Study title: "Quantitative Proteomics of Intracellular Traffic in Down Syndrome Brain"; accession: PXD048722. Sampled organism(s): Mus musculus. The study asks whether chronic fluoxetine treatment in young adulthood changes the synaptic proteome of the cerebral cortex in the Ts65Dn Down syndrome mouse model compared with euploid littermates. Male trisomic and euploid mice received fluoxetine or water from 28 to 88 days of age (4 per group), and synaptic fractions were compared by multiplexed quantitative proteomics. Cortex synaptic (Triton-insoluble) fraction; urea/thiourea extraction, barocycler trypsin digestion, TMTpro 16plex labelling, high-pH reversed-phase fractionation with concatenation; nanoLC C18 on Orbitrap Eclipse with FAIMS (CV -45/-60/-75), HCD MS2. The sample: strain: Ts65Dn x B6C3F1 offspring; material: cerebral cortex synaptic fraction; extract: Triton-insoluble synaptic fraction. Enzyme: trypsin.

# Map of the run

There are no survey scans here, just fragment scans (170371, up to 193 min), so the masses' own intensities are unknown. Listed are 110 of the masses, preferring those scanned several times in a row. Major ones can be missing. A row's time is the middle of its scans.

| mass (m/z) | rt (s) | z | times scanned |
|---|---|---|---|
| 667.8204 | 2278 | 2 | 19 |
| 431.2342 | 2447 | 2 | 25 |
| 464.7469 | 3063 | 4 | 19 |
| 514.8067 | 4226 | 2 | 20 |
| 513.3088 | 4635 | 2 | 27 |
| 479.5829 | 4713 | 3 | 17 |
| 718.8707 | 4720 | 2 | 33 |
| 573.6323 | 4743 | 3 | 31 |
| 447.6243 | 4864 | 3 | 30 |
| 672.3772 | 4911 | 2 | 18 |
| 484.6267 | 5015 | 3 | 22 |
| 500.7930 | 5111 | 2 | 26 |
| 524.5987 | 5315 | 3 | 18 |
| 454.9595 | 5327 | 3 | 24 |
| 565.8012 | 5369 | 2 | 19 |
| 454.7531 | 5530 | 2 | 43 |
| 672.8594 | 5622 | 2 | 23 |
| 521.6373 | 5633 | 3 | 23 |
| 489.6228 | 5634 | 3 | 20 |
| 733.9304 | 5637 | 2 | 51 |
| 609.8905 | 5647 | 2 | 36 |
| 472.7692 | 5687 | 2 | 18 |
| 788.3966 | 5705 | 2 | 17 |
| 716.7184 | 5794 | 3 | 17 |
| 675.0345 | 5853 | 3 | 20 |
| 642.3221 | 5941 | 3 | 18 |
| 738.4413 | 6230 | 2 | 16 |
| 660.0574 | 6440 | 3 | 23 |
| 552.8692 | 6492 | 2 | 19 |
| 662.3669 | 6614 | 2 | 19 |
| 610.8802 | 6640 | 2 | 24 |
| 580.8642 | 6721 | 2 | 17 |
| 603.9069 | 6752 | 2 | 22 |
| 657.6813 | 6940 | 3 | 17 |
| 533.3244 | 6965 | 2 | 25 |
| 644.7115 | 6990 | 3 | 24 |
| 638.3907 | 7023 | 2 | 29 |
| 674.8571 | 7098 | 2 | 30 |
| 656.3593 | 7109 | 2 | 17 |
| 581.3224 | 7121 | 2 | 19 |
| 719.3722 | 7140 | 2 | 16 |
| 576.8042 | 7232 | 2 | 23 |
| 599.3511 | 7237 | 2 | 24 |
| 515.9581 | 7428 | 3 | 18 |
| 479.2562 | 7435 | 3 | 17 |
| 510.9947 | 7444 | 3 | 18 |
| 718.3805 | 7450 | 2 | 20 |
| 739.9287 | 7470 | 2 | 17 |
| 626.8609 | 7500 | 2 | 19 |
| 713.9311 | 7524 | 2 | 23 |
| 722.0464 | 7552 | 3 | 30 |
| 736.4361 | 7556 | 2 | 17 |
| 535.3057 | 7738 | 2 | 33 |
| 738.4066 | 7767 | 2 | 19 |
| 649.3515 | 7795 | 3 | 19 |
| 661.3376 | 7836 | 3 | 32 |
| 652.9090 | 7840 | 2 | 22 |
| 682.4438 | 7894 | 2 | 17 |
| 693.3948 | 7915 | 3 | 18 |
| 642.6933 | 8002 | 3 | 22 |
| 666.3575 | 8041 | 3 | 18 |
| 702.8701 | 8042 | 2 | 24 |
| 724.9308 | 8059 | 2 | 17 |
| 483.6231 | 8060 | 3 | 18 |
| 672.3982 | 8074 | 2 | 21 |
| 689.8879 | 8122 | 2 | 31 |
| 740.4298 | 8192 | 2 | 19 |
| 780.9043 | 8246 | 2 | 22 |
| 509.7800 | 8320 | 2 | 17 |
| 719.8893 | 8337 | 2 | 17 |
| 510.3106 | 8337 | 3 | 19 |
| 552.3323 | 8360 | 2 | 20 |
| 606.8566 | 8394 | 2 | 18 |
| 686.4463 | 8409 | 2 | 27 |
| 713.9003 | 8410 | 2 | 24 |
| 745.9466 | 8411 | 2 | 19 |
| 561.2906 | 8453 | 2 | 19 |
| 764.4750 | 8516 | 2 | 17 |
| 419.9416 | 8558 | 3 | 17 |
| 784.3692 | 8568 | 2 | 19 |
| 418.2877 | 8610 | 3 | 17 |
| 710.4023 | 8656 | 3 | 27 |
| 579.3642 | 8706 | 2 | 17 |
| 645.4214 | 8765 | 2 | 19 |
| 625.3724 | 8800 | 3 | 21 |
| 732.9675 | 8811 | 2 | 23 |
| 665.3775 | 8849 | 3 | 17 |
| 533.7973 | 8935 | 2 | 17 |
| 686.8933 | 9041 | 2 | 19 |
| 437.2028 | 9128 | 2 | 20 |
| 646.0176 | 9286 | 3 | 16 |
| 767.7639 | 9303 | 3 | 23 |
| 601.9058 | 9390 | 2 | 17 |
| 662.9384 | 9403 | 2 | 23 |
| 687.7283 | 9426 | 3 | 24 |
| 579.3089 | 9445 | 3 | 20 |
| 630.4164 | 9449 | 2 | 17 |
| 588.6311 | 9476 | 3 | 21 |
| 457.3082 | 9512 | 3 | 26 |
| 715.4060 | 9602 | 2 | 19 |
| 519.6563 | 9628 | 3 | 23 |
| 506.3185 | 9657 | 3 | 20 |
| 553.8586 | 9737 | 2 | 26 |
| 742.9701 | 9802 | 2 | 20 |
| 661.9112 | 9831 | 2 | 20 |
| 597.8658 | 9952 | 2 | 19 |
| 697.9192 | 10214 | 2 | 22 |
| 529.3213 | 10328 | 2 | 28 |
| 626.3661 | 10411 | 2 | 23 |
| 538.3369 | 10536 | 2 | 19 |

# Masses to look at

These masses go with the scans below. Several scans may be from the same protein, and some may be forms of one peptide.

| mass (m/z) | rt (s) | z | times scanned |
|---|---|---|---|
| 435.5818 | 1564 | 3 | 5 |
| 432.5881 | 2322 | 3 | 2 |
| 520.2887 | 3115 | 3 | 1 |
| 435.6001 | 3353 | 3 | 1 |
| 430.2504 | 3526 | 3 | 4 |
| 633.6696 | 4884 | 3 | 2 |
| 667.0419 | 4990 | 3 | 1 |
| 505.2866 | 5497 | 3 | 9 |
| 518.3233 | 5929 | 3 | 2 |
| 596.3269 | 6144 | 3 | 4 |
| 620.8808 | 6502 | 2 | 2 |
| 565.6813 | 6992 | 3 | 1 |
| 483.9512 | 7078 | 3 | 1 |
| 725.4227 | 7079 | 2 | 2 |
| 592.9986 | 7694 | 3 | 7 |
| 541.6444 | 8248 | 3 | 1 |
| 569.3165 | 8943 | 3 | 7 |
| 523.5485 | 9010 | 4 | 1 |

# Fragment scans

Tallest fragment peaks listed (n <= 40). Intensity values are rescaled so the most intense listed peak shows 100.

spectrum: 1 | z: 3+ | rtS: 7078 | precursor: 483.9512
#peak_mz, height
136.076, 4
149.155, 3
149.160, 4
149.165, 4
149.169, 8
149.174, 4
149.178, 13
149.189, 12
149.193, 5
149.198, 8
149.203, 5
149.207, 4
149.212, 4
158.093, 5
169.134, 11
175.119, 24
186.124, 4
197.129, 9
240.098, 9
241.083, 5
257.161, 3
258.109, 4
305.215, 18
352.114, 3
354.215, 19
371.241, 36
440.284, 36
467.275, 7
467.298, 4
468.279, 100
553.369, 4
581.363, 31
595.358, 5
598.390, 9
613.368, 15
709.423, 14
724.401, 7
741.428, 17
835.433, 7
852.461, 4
Assigned peaks: 175.119 = y1 +R | 371.241 = y3 +PV | 186.124 = y3 2+ | 613.368 = y5 +EL | 741.428 = y6 +Q | 468.279 = b1 +(tmtpro)-Y | 581.363 = b2 +L | 709.423 = b3 +Q | 158.093 = y1-NH3 | 257.161 = y2-NH3 | 354.215 = y3-NH3 | 467.298 = y4-NH3 | 595.358 = y5-H2O | 724.401 = y6-NH3 | 852.461 = y7-NH3 | 440.284 = a1 | 553.369 = a2 | 169.134 = internal PV-CO | 197.129 = internal PV | 240.098 = internal QE-H2O | 258.109 = internal QE | 136.076 = imm. Y | 305.215 = whole tag
Possible sequences:
1. (tmtpro)-YLQQELPVR | 0.99
Protein: Branched-chain alpha-ketoacid dehydrogenase kinase (Bckdk, O55028)

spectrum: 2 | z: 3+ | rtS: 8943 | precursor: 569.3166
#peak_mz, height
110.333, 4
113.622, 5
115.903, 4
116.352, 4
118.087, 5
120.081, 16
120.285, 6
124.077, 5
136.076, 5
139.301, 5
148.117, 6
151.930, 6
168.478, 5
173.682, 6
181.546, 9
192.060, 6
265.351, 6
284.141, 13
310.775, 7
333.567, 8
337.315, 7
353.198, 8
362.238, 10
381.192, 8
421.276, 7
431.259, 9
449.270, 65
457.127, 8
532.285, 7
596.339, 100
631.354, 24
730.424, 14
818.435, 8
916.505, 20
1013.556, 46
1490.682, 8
Assigned peaks: 118.087 = y1 +V | 631.354 = y5 | 730.424 = y6 +V | 916.505 = y7 +W | 1013.556 = y8 +P | 362.238 = b1 +(tmtpro)-G | 449.270 = b2 +S | 596.339 = b3 +F | 431.259 = b2-H2O | 421.276 = a2 | 284.141 = internal PW | 381.192 = internal PPW | 120.081 = imm. F
Possible sequences:
1. (tmtpro)-GSFPPWVQQTRV | 0.99
Protein: Synaptic Ras GTPase activating protein 1 homolog (rat) (Syngap1, J3QQ18)

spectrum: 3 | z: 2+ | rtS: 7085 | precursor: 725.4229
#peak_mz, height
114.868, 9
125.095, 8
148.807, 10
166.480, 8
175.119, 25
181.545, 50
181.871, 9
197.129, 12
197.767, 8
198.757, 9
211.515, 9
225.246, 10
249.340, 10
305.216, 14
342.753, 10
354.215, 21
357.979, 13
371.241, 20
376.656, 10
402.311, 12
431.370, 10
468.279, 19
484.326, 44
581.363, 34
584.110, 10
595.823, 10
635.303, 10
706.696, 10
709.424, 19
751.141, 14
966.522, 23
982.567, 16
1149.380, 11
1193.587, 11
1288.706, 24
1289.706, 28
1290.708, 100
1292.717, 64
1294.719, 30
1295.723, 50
The same neutral mass as scan 1, in a different charge state and at about the same time. Recurring here: scan 1's b1, b2, b3, y1 and y3.
Assigned peaks: 175.119 = y1 +R | 371.241 = y3 +PV | 484.326 = y4 +L | 982.567 = y8 | 468.279 = b1 +(tmtpro)-Y | 581.363 = b2 +L | 709.424 = b3 +Q | 966.522 = b5 +QE | 354.215 = y3-NH3 | 305.216 = whole tag
Possible sequences:
1. (tmtpro)-YLQQELPVR | 0.99
Protein: Branched-chain alpha-ketoacid dehydrogenase kinase (Bckdk, O55028)

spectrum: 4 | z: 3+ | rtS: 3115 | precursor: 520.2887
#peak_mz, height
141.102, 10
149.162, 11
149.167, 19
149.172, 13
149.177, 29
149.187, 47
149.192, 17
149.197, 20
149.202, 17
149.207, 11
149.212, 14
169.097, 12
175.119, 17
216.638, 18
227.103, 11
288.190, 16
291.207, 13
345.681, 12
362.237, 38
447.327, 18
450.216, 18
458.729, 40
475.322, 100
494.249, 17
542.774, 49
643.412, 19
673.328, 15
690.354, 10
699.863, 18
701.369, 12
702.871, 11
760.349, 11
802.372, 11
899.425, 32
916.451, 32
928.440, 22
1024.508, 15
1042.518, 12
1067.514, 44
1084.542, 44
Assigned peaks: 175.119 = y1 +R | 216.638 = y3 2+ +RT | 690.354 = y5 +EE | 345.681 = y5 2+ | 916.451 = y7 +PE | 458.729 = y7 2+ | 494.249 = y8 2+ +A | 1084.542 = y9 +P | 542.774 = y9 2+ | 362.237 = b1 +(tmtpro)-G | 475.322 = b2 +I | 643.412 = b4 +PA | 673.328 = y5-NH3 | 802.372 = y6-NH3 | 899.425 = y7-NH3 | 450.216 = y7-NH3 2+ | 1067.514 = y9-NH3 | 447.327 = a2 | 141.102 = internal PA-CO | 169.097 = internal PA | 227.103 = internal PE
Possible sequences:
1. (tmtpro)-GIPAPEEERTR | 0.99
Protein: Activator of 90 kDa heat shock protein ATPase homolog 1 (Ahsa1, Q8BK64)

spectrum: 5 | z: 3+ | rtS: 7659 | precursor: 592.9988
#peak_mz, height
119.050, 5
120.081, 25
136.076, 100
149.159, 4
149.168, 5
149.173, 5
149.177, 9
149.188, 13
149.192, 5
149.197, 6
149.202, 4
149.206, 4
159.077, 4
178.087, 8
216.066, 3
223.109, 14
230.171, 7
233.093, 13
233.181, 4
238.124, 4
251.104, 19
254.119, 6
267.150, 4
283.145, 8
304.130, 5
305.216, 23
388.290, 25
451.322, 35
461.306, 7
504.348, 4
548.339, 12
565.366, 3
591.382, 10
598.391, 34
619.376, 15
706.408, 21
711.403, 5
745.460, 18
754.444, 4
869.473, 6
Assigned peaks: 451.322 = y1 +K(tmtpro) | 598.391 = y2 +F | 745.460 = y3 +F | 251.104 = b2 +YS | 754.444 = b4 +AK(tmtpro) | 869.473 = b5 +D | 233.093 = b2-H2O | 304.130 = b3-H2O | 223.109 = a2 | 159.077 = internal SA | 504.348 = internal AK(tmtpro) | 548.339 = internal K(tmtpro)D | 591.382 = internal SAK(tmtpro) | 619.376 = internal AK(tmtpro)D | 706.408 = internal SAK(tmtpro)D | 711.403 = internal K(tmtpro)DY | 120.081 = imm. F | 136.076 = imm. Y | 305.216 = whole tag
Possible sequences:
1. YSAK(tmtpro)DYFFK(tmtpro) | 0.99
Protein: Beta-soluble NSF attachment protein (Napb, P28663) (or a close relative)

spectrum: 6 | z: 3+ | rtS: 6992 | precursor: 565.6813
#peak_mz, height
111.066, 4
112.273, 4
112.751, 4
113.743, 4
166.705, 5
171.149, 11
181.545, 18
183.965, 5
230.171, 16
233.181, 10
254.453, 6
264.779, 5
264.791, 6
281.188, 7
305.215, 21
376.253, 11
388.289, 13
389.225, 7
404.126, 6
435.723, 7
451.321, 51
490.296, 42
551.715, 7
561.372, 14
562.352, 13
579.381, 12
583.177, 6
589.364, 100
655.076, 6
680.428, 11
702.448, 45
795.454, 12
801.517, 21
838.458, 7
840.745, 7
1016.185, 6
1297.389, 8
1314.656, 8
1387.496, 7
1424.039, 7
Assigned peaks: 451.321 = y1 +K(tmtpro) | 579.381 = y2 +Q | 680.428 = y3 +T | 795.454 = y4 +D | 376.253 = b1 +(tmtpro)-A | 490.296 = b2 +N | 589.364 = b3 +V | 702.448 = b4 +I | 801.517 = b5 +V | 562.352 = y2-NH3 | 389.225 = y4-H2O 2+ | 561.372 = a3 | 305.215 = whole tag
Possible sequences:
1. (tmtpro)-ANVIVVDTQK(tmtpro) | 0.99
Protein: Long-chain-fatty-acid--CoA ligase ACSBG1 (Acsbg1, Q99PU5)

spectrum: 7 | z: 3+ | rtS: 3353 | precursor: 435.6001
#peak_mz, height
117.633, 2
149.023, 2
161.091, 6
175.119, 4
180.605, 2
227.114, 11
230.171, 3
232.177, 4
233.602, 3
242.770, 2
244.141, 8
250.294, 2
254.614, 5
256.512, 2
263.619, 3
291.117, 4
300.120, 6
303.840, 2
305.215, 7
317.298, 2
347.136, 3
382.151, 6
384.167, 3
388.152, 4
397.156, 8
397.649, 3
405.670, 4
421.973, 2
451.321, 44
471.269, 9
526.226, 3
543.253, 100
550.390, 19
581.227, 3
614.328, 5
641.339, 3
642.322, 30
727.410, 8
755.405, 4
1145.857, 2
Assigned peaks: 451.321 = y1 +K(tmtpro) | 550.390 = y2 +V | 244.141 = b2 +SR | 543.253 = b5 +PSD | 642.322 = b6 +V | 755.405 = b7 +I | 227.114 = b2-NH3 | 526.226 = b5-NH3 | 263.619 = b5-NH3 2+ | 614.328 = a6 | 727.410 = a7 | 300.120 = internal PSD | 305.215 = whole tag
Possible sequences:
1. SRPSDVIVK(tmtpro) | 0.99
Protein: Astrotactin-1 (Astn1, Q61137)

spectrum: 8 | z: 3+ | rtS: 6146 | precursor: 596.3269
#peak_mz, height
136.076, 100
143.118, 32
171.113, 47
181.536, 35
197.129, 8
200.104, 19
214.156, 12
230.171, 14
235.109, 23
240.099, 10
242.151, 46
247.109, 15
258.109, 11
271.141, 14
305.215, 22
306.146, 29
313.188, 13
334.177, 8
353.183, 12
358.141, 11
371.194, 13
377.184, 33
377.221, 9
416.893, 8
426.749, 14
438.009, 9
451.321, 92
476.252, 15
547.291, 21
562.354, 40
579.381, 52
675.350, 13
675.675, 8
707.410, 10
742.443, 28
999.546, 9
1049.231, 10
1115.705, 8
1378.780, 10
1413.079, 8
Assigned peaks: 451.321 = y1 +K(tmtpro) | 579.381 = y2 +Q | 742.443 = y3 +Y | 999.546 = y5 +EQ | 171.113 = b2 +VA | 242.151 = b3 +A | 476.252 = b5 +YA | 547.291 = b6 +A | 675.350 = b7 +Q | 562.354 = y2-NH3 | 143.118 = a2 | 214.156 = a3 | 200.104 = internal AQ | 235.109 = internal AY | 240.099 = internal EQ-H2O | 258.109 = internal EQ | 271.141 = internal AAQ | 306.146 = internal AAY | 313.188 = internal AQL | 353.183 = internal QLE-H2O | 371.194 = internal QLE | 377.184 = internal AAYA | 136.076 = imm. Y | 305.215 = whole tag
Possible sequences:
1. VAAYAAQLEQYQK(tmtpro) | 0.99
Protein: Beta-soluble NSF attachment protein (Napb, P28663)

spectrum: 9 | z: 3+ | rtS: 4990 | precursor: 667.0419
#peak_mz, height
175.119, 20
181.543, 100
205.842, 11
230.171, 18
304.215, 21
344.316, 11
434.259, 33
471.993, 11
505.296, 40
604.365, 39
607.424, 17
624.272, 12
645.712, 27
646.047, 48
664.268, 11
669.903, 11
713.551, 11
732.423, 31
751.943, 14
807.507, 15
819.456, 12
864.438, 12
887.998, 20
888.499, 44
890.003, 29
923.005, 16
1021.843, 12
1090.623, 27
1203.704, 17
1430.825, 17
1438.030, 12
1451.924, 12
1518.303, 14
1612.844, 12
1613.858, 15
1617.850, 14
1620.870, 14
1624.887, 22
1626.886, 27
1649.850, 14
Assigned peaks: 175.119 = y1 +R | 607.424 = y2 +K(tmtpro) | 304.215 = y2 2+ | 807.507 = y4 +AE | 434.259 = b1 +(tmtpro)-E | 505.296 = b2 +A | 604.365 = b3 +V | 732.423 = b4 +Q | 1090.623 = y7-CH4SO | 1203.704 = y8-CH4SO | 1430.825 = y10-CH4SO | 645.712 = prec-CH4SO 3+ | 646.047 = prec-CH4SO 3+ iso1
Possible sequences:
1. (tmtpro)-EAVQLM(ox)AEAEK(tmtpro)R | 0.85
2. something else | 0.15
Protein: Beta-soluble NSF attachment protein (Napb, P28663)

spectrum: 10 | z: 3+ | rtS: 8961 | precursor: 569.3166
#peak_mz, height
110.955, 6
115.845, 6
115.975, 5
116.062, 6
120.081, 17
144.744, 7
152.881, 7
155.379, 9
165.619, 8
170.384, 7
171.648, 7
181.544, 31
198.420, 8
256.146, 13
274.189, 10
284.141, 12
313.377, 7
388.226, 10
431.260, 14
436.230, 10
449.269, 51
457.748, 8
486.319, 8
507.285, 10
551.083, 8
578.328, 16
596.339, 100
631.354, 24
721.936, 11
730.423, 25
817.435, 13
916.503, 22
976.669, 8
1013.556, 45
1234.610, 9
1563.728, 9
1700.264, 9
The same precursor as scan 2 and at about the same time. Shared peaks include that scan's b2, b3, y5, y6, y7 and y8.
Assigned peaks: 274.189 = y2 +RV | 631.354 = y5 +QQT | 730.423 = y6 +V | 916.503 = y7 +W | 1013.556 = y8 +P | 507.285 = y8 2+ | 449.269 = b2 +(tmtpro)-GS | 596.339 = b3 +F | 431.260 = b2-H2O | 578.328 = b3-H2O | 256.146 = internal PW-CO | 284.141 = internal PW | 120.081 = imm. F
Possible sequences:
1. (tmtpro)-GSFPPWVQQTRV | 0.99
Protein: Synaptic Ras GTPase activating protein 1 homolog (rat) (Syngap1, J3QQ18)

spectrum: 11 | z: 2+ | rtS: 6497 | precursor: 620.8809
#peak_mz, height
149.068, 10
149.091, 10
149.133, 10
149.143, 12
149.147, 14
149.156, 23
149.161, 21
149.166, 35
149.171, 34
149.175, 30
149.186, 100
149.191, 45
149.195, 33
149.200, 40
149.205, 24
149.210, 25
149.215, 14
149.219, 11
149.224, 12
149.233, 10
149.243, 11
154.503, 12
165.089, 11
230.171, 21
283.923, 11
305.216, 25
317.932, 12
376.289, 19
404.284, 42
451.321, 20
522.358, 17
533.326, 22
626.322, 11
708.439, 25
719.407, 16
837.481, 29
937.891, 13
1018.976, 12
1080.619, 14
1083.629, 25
Assigned peaks: no assignments
Possible sequences: no confident match

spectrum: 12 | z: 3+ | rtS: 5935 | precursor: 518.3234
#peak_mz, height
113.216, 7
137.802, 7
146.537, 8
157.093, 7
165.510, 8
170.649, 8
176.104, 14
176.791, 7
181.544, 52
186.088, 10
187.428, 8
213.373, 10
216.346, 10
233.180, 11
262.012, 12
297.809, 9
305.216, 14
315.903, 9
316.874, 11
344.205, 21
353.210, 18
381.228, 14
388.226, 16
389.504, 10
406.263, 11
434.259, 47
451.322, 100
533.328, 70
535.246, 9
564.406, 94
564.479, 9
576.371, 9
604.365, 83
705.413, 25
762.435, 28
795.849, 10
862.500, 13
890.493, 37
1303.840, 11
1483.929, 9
Assigned peaks: 451.322 = y1 +K(tmtpro) | 564.406 = y2 +L | 434.259 = b1 +(tmtpro)-E | 533.328 = b2 +V | 604.365 = b3 +A | 705.413 = b4 +T | 762.435 = b5 +G | 890.493 = b6 +Q | 406.263 = a1 | 576.371 = a3 | 862.500 = a6 | 186.088 = internal GQ | 305.216 = whole tag
Possible sequences:
1. (tmtpro)-EVATGQVLK(tmtpro) | 0.99
Protein: Astrotactin-1 (Astn1, Q61137)

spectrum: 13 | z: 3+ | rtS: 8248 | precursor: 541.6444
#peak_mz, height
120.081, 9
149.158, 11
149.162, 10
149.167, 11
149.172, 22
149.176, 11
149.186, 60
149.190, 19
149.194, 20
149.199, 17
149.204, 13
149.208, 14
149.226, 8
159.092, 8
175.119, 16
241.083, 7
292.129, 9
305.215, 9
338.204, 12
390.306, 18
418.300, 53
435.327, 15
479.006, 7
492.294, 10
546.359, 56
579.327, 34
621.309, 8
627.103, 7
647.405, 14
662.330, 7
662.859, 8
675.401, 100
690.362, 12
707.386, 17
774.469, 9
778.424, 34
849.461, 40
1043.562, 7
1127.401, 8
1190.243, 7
Assigned peaks: 175.119 = y1 +R | 492.294 = y4 +GFI | 579.327 = y5 +S | 707.386 = y6 +Q | 778.424 = y7 +A | 849.461 = y8 +A | 418.300 = b1 +(tmtpro)-I | 546.359 = b2 +Q | 675.401 = b3 +E | 774.469 = b4 +V | 690.362 = y6-NH3 | 390.306 = a1 | 647.405 = a3 | 292.129 = internal SGF | 120.081 = imm. F | 305.215 = whole tag
Possible sequences:
1. (tmtpro)-IQEVAAQSGFIR | 0.99
Protein: Long-chain-fatty-acid--CoA ligase ACSBG1 (Acsbg1, Q99PU5)

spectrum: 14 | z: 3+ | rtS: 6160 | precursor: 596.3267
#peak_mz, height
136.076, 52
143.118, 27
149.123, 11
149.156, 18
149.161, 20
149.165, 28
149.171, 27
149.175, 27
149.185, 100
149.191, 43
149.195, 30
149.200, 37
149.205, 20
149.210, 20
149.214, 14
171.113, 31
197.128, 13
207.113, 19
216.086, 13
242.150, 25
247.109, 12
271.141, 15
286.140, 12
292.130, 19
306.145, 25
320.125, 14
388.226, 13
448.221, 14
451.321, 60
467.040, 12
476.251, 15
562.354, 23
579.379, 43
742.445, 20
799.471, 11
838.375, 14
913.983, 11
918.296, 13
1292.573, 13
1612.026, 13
Same precursor as scan 8 and at about the same time. The peaks in common include scan 8's b2, b3, b5, y1, y2 and y3.
Assigned peaks: 451.321 = y1 +K(tmtpro) | 579.379 = y2 +Q | 742.445 = y3 +Y | 171.113 = b2 +VA | 242.150 = b3 +A | 476.251 = b5 +YA | 562.354 = y2-NH3 | 143.118 = a2 | 271.141 = internal AAQ | 306.145 = internal AAY | 136.076 = imm. Y
Possible sequences:
1. VAAYAAQLEQYQK(tmtpro) | 0.99
Protein: Beta-soluble NSF attachment protein (Napb, P28663)

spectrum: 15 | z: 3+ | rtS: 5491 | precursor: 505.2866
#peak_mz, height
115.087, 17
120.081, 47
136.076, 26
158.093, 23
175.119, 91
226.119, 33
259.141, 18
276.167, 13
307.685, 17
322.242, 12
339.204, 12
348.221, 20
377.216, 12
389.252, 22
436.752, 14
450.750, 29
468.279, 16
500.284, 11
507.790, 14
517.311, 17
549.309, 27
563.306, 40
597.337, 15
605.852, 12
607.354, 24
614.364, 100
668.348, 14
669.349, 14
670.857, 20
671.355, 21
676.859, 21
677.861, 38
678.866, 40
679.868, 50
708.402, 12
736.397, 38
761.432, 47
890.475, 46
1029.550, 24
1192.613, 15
Assigned peaks: 175.119 = y1 +R | 276.167 = y2 +T | 389.252 = y3 +L | 517.311 = y4 +Q | 614.364 = y5 +P | 307.685 = y5 2+ | 761.432 = y6 +F | 890.475 = y7 +E | 468.279 = b1 +(tmtpro)-Y | 377.216 = b3 2+ +RE | 450.750 = b4 2+ +F | 563.306 = b6 2+ +PQ | 158.093 = y1-NH3 | 259.141 = y2-NH3 | 500.284 = y4-NH3 | 597.337 = y5-NH3 | 1029.550 = y8-NH3 | 607.354 = b2-NH3 | 736.397 = b3-NH3 | 226.119 = internal PQ | 339.204 = internal PQL | 120.081 = imm. F | 136.076 = imm. Y
Possible sequences:
1. (tmtpro)-YREFPQLTR | 0.99
Protein: NADH dehydrogenase [ubiquinone] 1 beta subcomplex subunit 2, mitochondrial (Ndufb2, Q9CPU2)

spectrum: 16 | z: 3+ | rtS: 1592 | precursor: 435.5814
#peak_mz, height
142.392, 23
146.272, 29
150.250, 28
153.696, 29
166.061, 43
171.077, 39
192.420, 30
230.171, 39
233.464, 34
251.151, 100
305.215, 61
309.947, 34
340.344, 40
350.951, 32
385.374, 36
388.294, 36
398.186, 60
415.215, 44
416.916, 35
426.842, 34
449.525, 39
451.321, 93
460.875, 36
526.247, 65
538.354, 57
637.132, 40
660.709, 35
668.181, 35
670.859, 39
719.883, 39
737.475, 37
Assigned peaks: 451.321 = y1 +K(tmtpro) | 538.354 = y2 +S | 251.151 = b2 +LH | 398.186 = b3 +M(ox) | 526.247 = b4 +Q | 305.215 = whole tag
Possible sequences:
1. LHM(ox)QLQSK(tmtpro) | 0.99
Protein: Beta-soluble NSF attachment protein (Napb, P28663)

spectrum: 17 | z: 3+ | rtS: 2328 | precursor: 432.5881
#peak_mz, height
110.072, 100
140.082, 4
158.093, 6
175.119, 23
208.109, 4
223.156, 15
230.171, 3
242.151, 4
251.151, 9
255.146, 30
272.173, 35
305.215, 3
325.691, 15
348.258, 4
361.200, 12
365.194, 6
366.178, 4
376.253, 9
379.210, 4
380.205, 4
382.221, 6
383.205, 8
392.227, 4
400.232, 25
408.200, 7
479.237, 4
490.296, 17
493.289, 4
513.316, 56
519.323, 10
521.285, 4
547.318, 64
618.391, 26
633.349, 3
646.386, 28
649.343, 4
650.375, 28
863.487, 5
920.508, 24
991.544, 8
Assigned peaks: 175.119 = y1 +R | 272.173 = y2 +P | 400.232 = y3 +Q | 513.316 = y4 +I | 650.375 = y5 +H | 325.691 = y5 2+ | 863.487 = y8 +GGV | 920.508 = y9 +G | 376.253 = b1 +(tmtpro)-A | 490.296 = b3 +GG | 547.318 = b4 +G | 646.386 = b5 +V | 392.227 = b6 2+ +H | 158.093 = y1-NH3 | 255.146 = y2-NH3 | 382.221 = y3-H2O | 383.205 = y3-NH3 | 633.349 = y5-NH3 | 348.258 = a1 | 519.323 = a4 | 618.391 = a5 | 223.156 = internal HI-CO | 242.151 = internal IQ | 251.151 = internal HI | 379.210 = internal HIQ | 110.072 = imm. H | 305.215 = whole tag
Possible sequences:
1. (tmtpro)-AGGGVHIQPR | 0.99
Protein: NADH dehydrogenase [ubiquinone] 1 beta subcomplex subunit 2, mitochondrial (Ndufb2, Q9CPU2)

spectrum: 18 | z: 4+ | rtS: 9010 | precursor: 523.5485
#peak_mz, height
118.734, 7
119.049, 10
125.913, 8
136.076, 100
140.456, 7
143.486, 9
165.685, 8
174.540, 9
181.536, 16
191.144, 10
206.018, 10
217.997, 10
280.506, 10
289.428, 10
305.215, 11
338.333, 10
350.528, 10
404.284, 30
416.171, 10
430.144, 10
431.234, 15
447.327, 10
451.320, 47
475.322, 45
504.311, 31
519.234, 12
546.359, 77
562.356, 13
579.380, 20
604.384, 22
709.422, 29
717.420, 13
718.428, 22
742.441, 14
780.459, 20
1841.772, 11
Relative to scan 8, the neutral mass is about 304.21 Da heavier. The peaks in common include that scan's y1, y2 and y3. Shifted by that mass: that scan's b2 to 475.322, b3 to 546.359, b5 to 780.459.
Assigned peaks: 451.320 = y1 +K(tmtpro) | 579.380 = y2 +Q | 742.441 = y3 +Y | 404.284 = b1 +(tmtpro)-V | 475.322 = b2 +A | 546.359 = b3 +A | 709.422 = b4 +Y | 780.459 = b5 +A | 562.356 = y2-NH3 | 447.327 = a2 | 136.076 = imm. Y | 305.215 = whole tag
Possible sequences:
1. (tmtpro)-VAAYAAQLEQYQK(tmtpro) | 0.99
Protein: Beta-soluble NSF attachment protein (Napb, P28663)

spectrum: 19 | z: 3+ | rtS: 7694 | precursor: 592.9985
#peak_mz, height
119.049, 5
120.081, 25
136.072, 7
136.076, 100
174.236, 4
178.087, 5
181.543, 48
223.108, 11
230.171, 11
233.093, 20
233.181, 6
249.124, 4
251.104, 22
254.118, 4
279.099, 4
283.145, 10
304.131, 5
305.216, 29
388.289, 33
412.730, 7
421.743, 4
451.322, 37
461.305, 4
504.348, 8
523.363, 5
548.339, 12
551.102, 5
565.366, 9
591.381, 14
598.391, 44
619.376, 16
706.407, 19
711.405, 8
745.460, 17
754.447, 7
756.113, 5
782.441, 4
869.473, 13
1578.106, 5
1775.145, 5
The same precursor as scan 5. The peaks in common include that scan's b2, b4, b5, y1, y2 and y3.
Assigned peaks: 451.322 = y1 +K(tmtpro) | 598.391 = y2 +F | 745.460 = y3 +F | 251.104 = b2 +YS | 754.447 = b4 +AK(tmtpro) | 869.473 = b5 +D | 233.093 = b2-H2O | 304.131 = b3-H2O | 223.108 = a2 | 279.099 = internal DY | 504.348 = internal AK(tmtpro) | 548.339 = internal K(tmtpro)D | 591.381 = internal SAK(tmtpro) | 619.376 = internal AK(tmtpro)D | 706.407 = internal SAK(tmtpro)D | 711.405 = internal K(tmtpro)DY | 782.441 = internal AK(tmtpro)DY | 120.081 = imm. F | 136.076 = imm. Y | 305.216 = whole tag
Possible sequences:
1. YSAK(tmtpro)DYFFK(tmtpro) | 0.99
Protein: Beta-soluble NSF attachment protein (Napb, P28663) (or a close relative)

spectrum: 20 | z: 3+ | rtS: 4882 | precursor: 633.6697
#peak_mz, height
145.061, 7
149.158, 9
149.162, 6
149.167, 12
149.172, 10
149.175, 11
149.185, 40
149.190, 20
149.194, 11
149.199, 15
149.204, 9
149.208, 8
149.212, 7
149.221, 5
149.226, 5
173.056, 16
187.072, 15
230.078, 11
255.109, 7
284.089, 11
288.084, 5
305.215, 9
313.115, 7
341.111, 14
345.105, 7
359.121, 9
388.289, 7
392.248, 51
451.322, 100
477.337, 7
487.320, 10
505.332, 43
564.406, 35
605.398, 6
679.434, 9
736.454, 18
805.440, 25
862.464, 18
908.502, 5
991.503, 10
Assigned peaks: 451.322 = y1 +K(tmtpro) | 564.406 = y2 +L | 679.434 = y3 +D | 736.454 = y4 +G | 908.502 = y6 +GD | 392.248 = b1 +(tmtpro)-S | 505.332 = b2 +I | 805.440 = b5 +QGD | 862.464 = b6 +G | 991.503 = b7 +E | 487.320 = b2-H2O | 477.337 = a2 | 605.398 = a3 | 145.061 = internal GD-CO | 173.056 = internal GD | 187.072 = internal GE | 230.078 = internal GDG | 288.084 = internal DGD | 345.105 = internal GDGD | 359.121 = internal GDGE | 305.215 = whole tag
Possible sequences:
1. (tmtpro)-SIQGDGEGDGDLK(tmtpro) | 0.99
Protein: Beta-soluble NSF attachment protein (Napb, P28663)

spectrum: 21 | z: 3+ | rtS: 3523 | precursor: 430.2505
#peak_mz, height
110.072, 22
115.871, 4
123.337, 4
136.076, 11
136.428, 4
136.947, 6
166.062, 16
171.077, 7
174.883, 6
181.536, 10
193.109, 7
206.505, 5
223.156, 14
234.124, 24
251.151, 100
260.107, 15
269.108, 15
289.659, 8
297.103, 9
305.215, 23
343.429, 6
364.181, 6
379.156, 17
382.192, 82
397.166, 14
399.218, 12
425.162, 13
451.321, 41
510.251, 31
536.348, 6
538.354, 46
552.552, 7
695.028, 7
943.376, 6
Against scan 16, the neutral mass is about 15.99 Da lighter. Recurring here: scan 16's b2, y1 and y2. Shifted by that mass: that scan's b3 to 382.192, b4 to 510.251.
Assigned peaks: 451.321 = y1 +K(tmtpro) | 538.354 = y2 +S | 251.151 = b2 +LH | 382.192 = b3 +M | 510.251 = b4 +Q | 364.181 = b3-H2O | 223.156 = a2 | 260.107 = internal MQ | 269.108 = internal HM | 397.166 = internal HMQ | 110.072 = imm. H | 305.215 = whole tag
Possible sequences:
1. LHMQLQSK(tmtpro) | 0.99
Protein: Beta-soluble NSF attachment protein (Napb, P28663)

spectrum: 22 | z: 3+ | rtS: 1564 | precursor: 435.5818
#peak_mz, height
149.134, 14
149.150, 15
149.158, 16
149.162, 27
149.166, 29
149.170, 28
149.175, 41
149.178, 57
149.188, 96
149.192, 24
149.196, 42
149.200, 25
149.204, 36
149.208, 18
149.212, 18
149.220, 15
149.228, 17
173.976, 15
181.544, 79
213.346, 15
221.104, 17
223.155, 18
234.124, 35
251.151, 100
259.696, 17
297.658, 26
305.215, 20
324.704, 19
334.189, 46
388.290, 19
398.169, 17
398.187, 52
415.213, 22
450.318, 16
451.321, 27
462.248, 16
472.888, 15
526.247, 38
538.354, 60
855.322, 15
Same precursor as scan 16 and at about the same time. Recurring here: that scan's b2, b3, b4, y1 and y2.
Assigned peaks: 451.321 = y1 +K(tmtpro) | 538.354 = y2 +S | 251.151 = b2 +LH | 398.187 = b3 +M(ox) | 526.247 = b4 +Q | 324.704 = y3-H2O 2+ | 334.189 = b3-CH4SO | 462.248 = b4-CH4SO | 223.155 = a2 | 305.215 = whole tag
Possible sequences:
1. LHM(ox)QLQSK(tmtpro) | 0.99
Protein: Beta-soluble NSF attachment protein (Napb, P28663)

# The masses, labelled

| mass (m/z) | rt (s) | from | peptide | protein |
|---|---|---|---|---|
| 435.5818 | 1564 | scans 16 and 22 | LHM(ox)QLQSK(tmtpro) | Napb |
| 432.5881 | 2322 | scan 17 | (tmtpro)-AGGGVHIQPR | Ndufb2 |
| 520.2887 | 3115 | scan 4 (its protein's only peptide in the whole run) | (tmtpro)-GIPAPEEERTR | Ahsa1 (rests on one peptide) |
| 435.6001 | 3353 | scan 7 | SRPSDVIVK(tmtpro) | Astn1 |
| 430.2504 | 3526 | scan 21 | LHMQLQSK(tmtpro) | Napb |
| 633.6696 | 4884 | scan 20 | (tmtpro)-SIQGDGEGDGDLK(tmtpro) | Napb |
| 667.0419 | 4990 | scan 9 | (tmtpro)-EAVQLM(ox)AEAEK(tmtpro)R | Napb |
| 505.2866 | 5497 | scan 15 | (tmtpro)-YREFPQLTR | Ndufb2 |
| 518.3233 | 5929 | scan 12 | (tmtpro)-EVATGQVLK(tmtpro) | Astn1 |
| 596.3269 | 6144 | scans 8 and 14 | VAAYAAQLEQYQK(tmtpro) | Napb |
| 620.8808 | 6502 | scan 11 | unassigned | - |
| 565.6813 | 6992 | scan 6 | (tmtpro)-ANVIVVDTQK(tmtpro) | Acsbg1 |
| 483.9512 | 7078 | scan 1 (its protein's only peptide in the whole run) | (tmtpro)-YLQQELPVR | Bckdk (rests on one peptide) |
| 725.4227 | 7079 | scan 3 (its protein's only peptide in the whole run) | (tmtpro)-YLQQELPVR | Bckdk (rests on one peptide) |
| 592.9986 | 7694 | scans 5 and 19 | YSAK(tmtpro)DYFFK(tmtpro) | Napb (or a close relative) |
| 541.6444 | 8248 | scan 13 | (tmtpro)-IQEVAAQSGFIR | Acsbg1 |
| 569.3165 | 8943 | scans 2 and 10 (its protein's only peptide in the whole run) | (tmtpro)-GSFPPWVQQTRV | Syngap1 (rests on one peptide) |
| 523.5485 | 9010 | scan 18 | (tmtpro)-VAAYAAQLEQYQK(tmtpro) | Napb |

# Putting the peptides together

- Scans 5, 8, 9, 14, 16, 18, 19, 20, 21 and 22: 5 peptides of Beta-soluble NSF attachment protein (Napb, P28663). These scans cover residues 9-20, 71-78, 168-180, 200-208 and 286-298 of its 298 residues. 1 of the peptides could also come from a close relative.
- Scans 6 and 13: 2 peptides of Long-chain-fatty-acid--CoA ligase ACSBG1 (Acsbg1, Q99PU5). These scans cover residues 202-211 and 383-394 of its 721 residues.
- Scans 7 and 12: 2 peptides of Astrotactin-1 (Astn1, Q61137). These scans cover residues 746-754 and 1142-1150 of its 1302 residues.
- Scans 15 and 17: 2 peptides of NADH dehydrogenase [ubiquinone] 1 beta subcomplex subunit 2, mitochondrial (Ndufb2, Q9CPU2). These scans cover residues 34-52 of its 105 residues.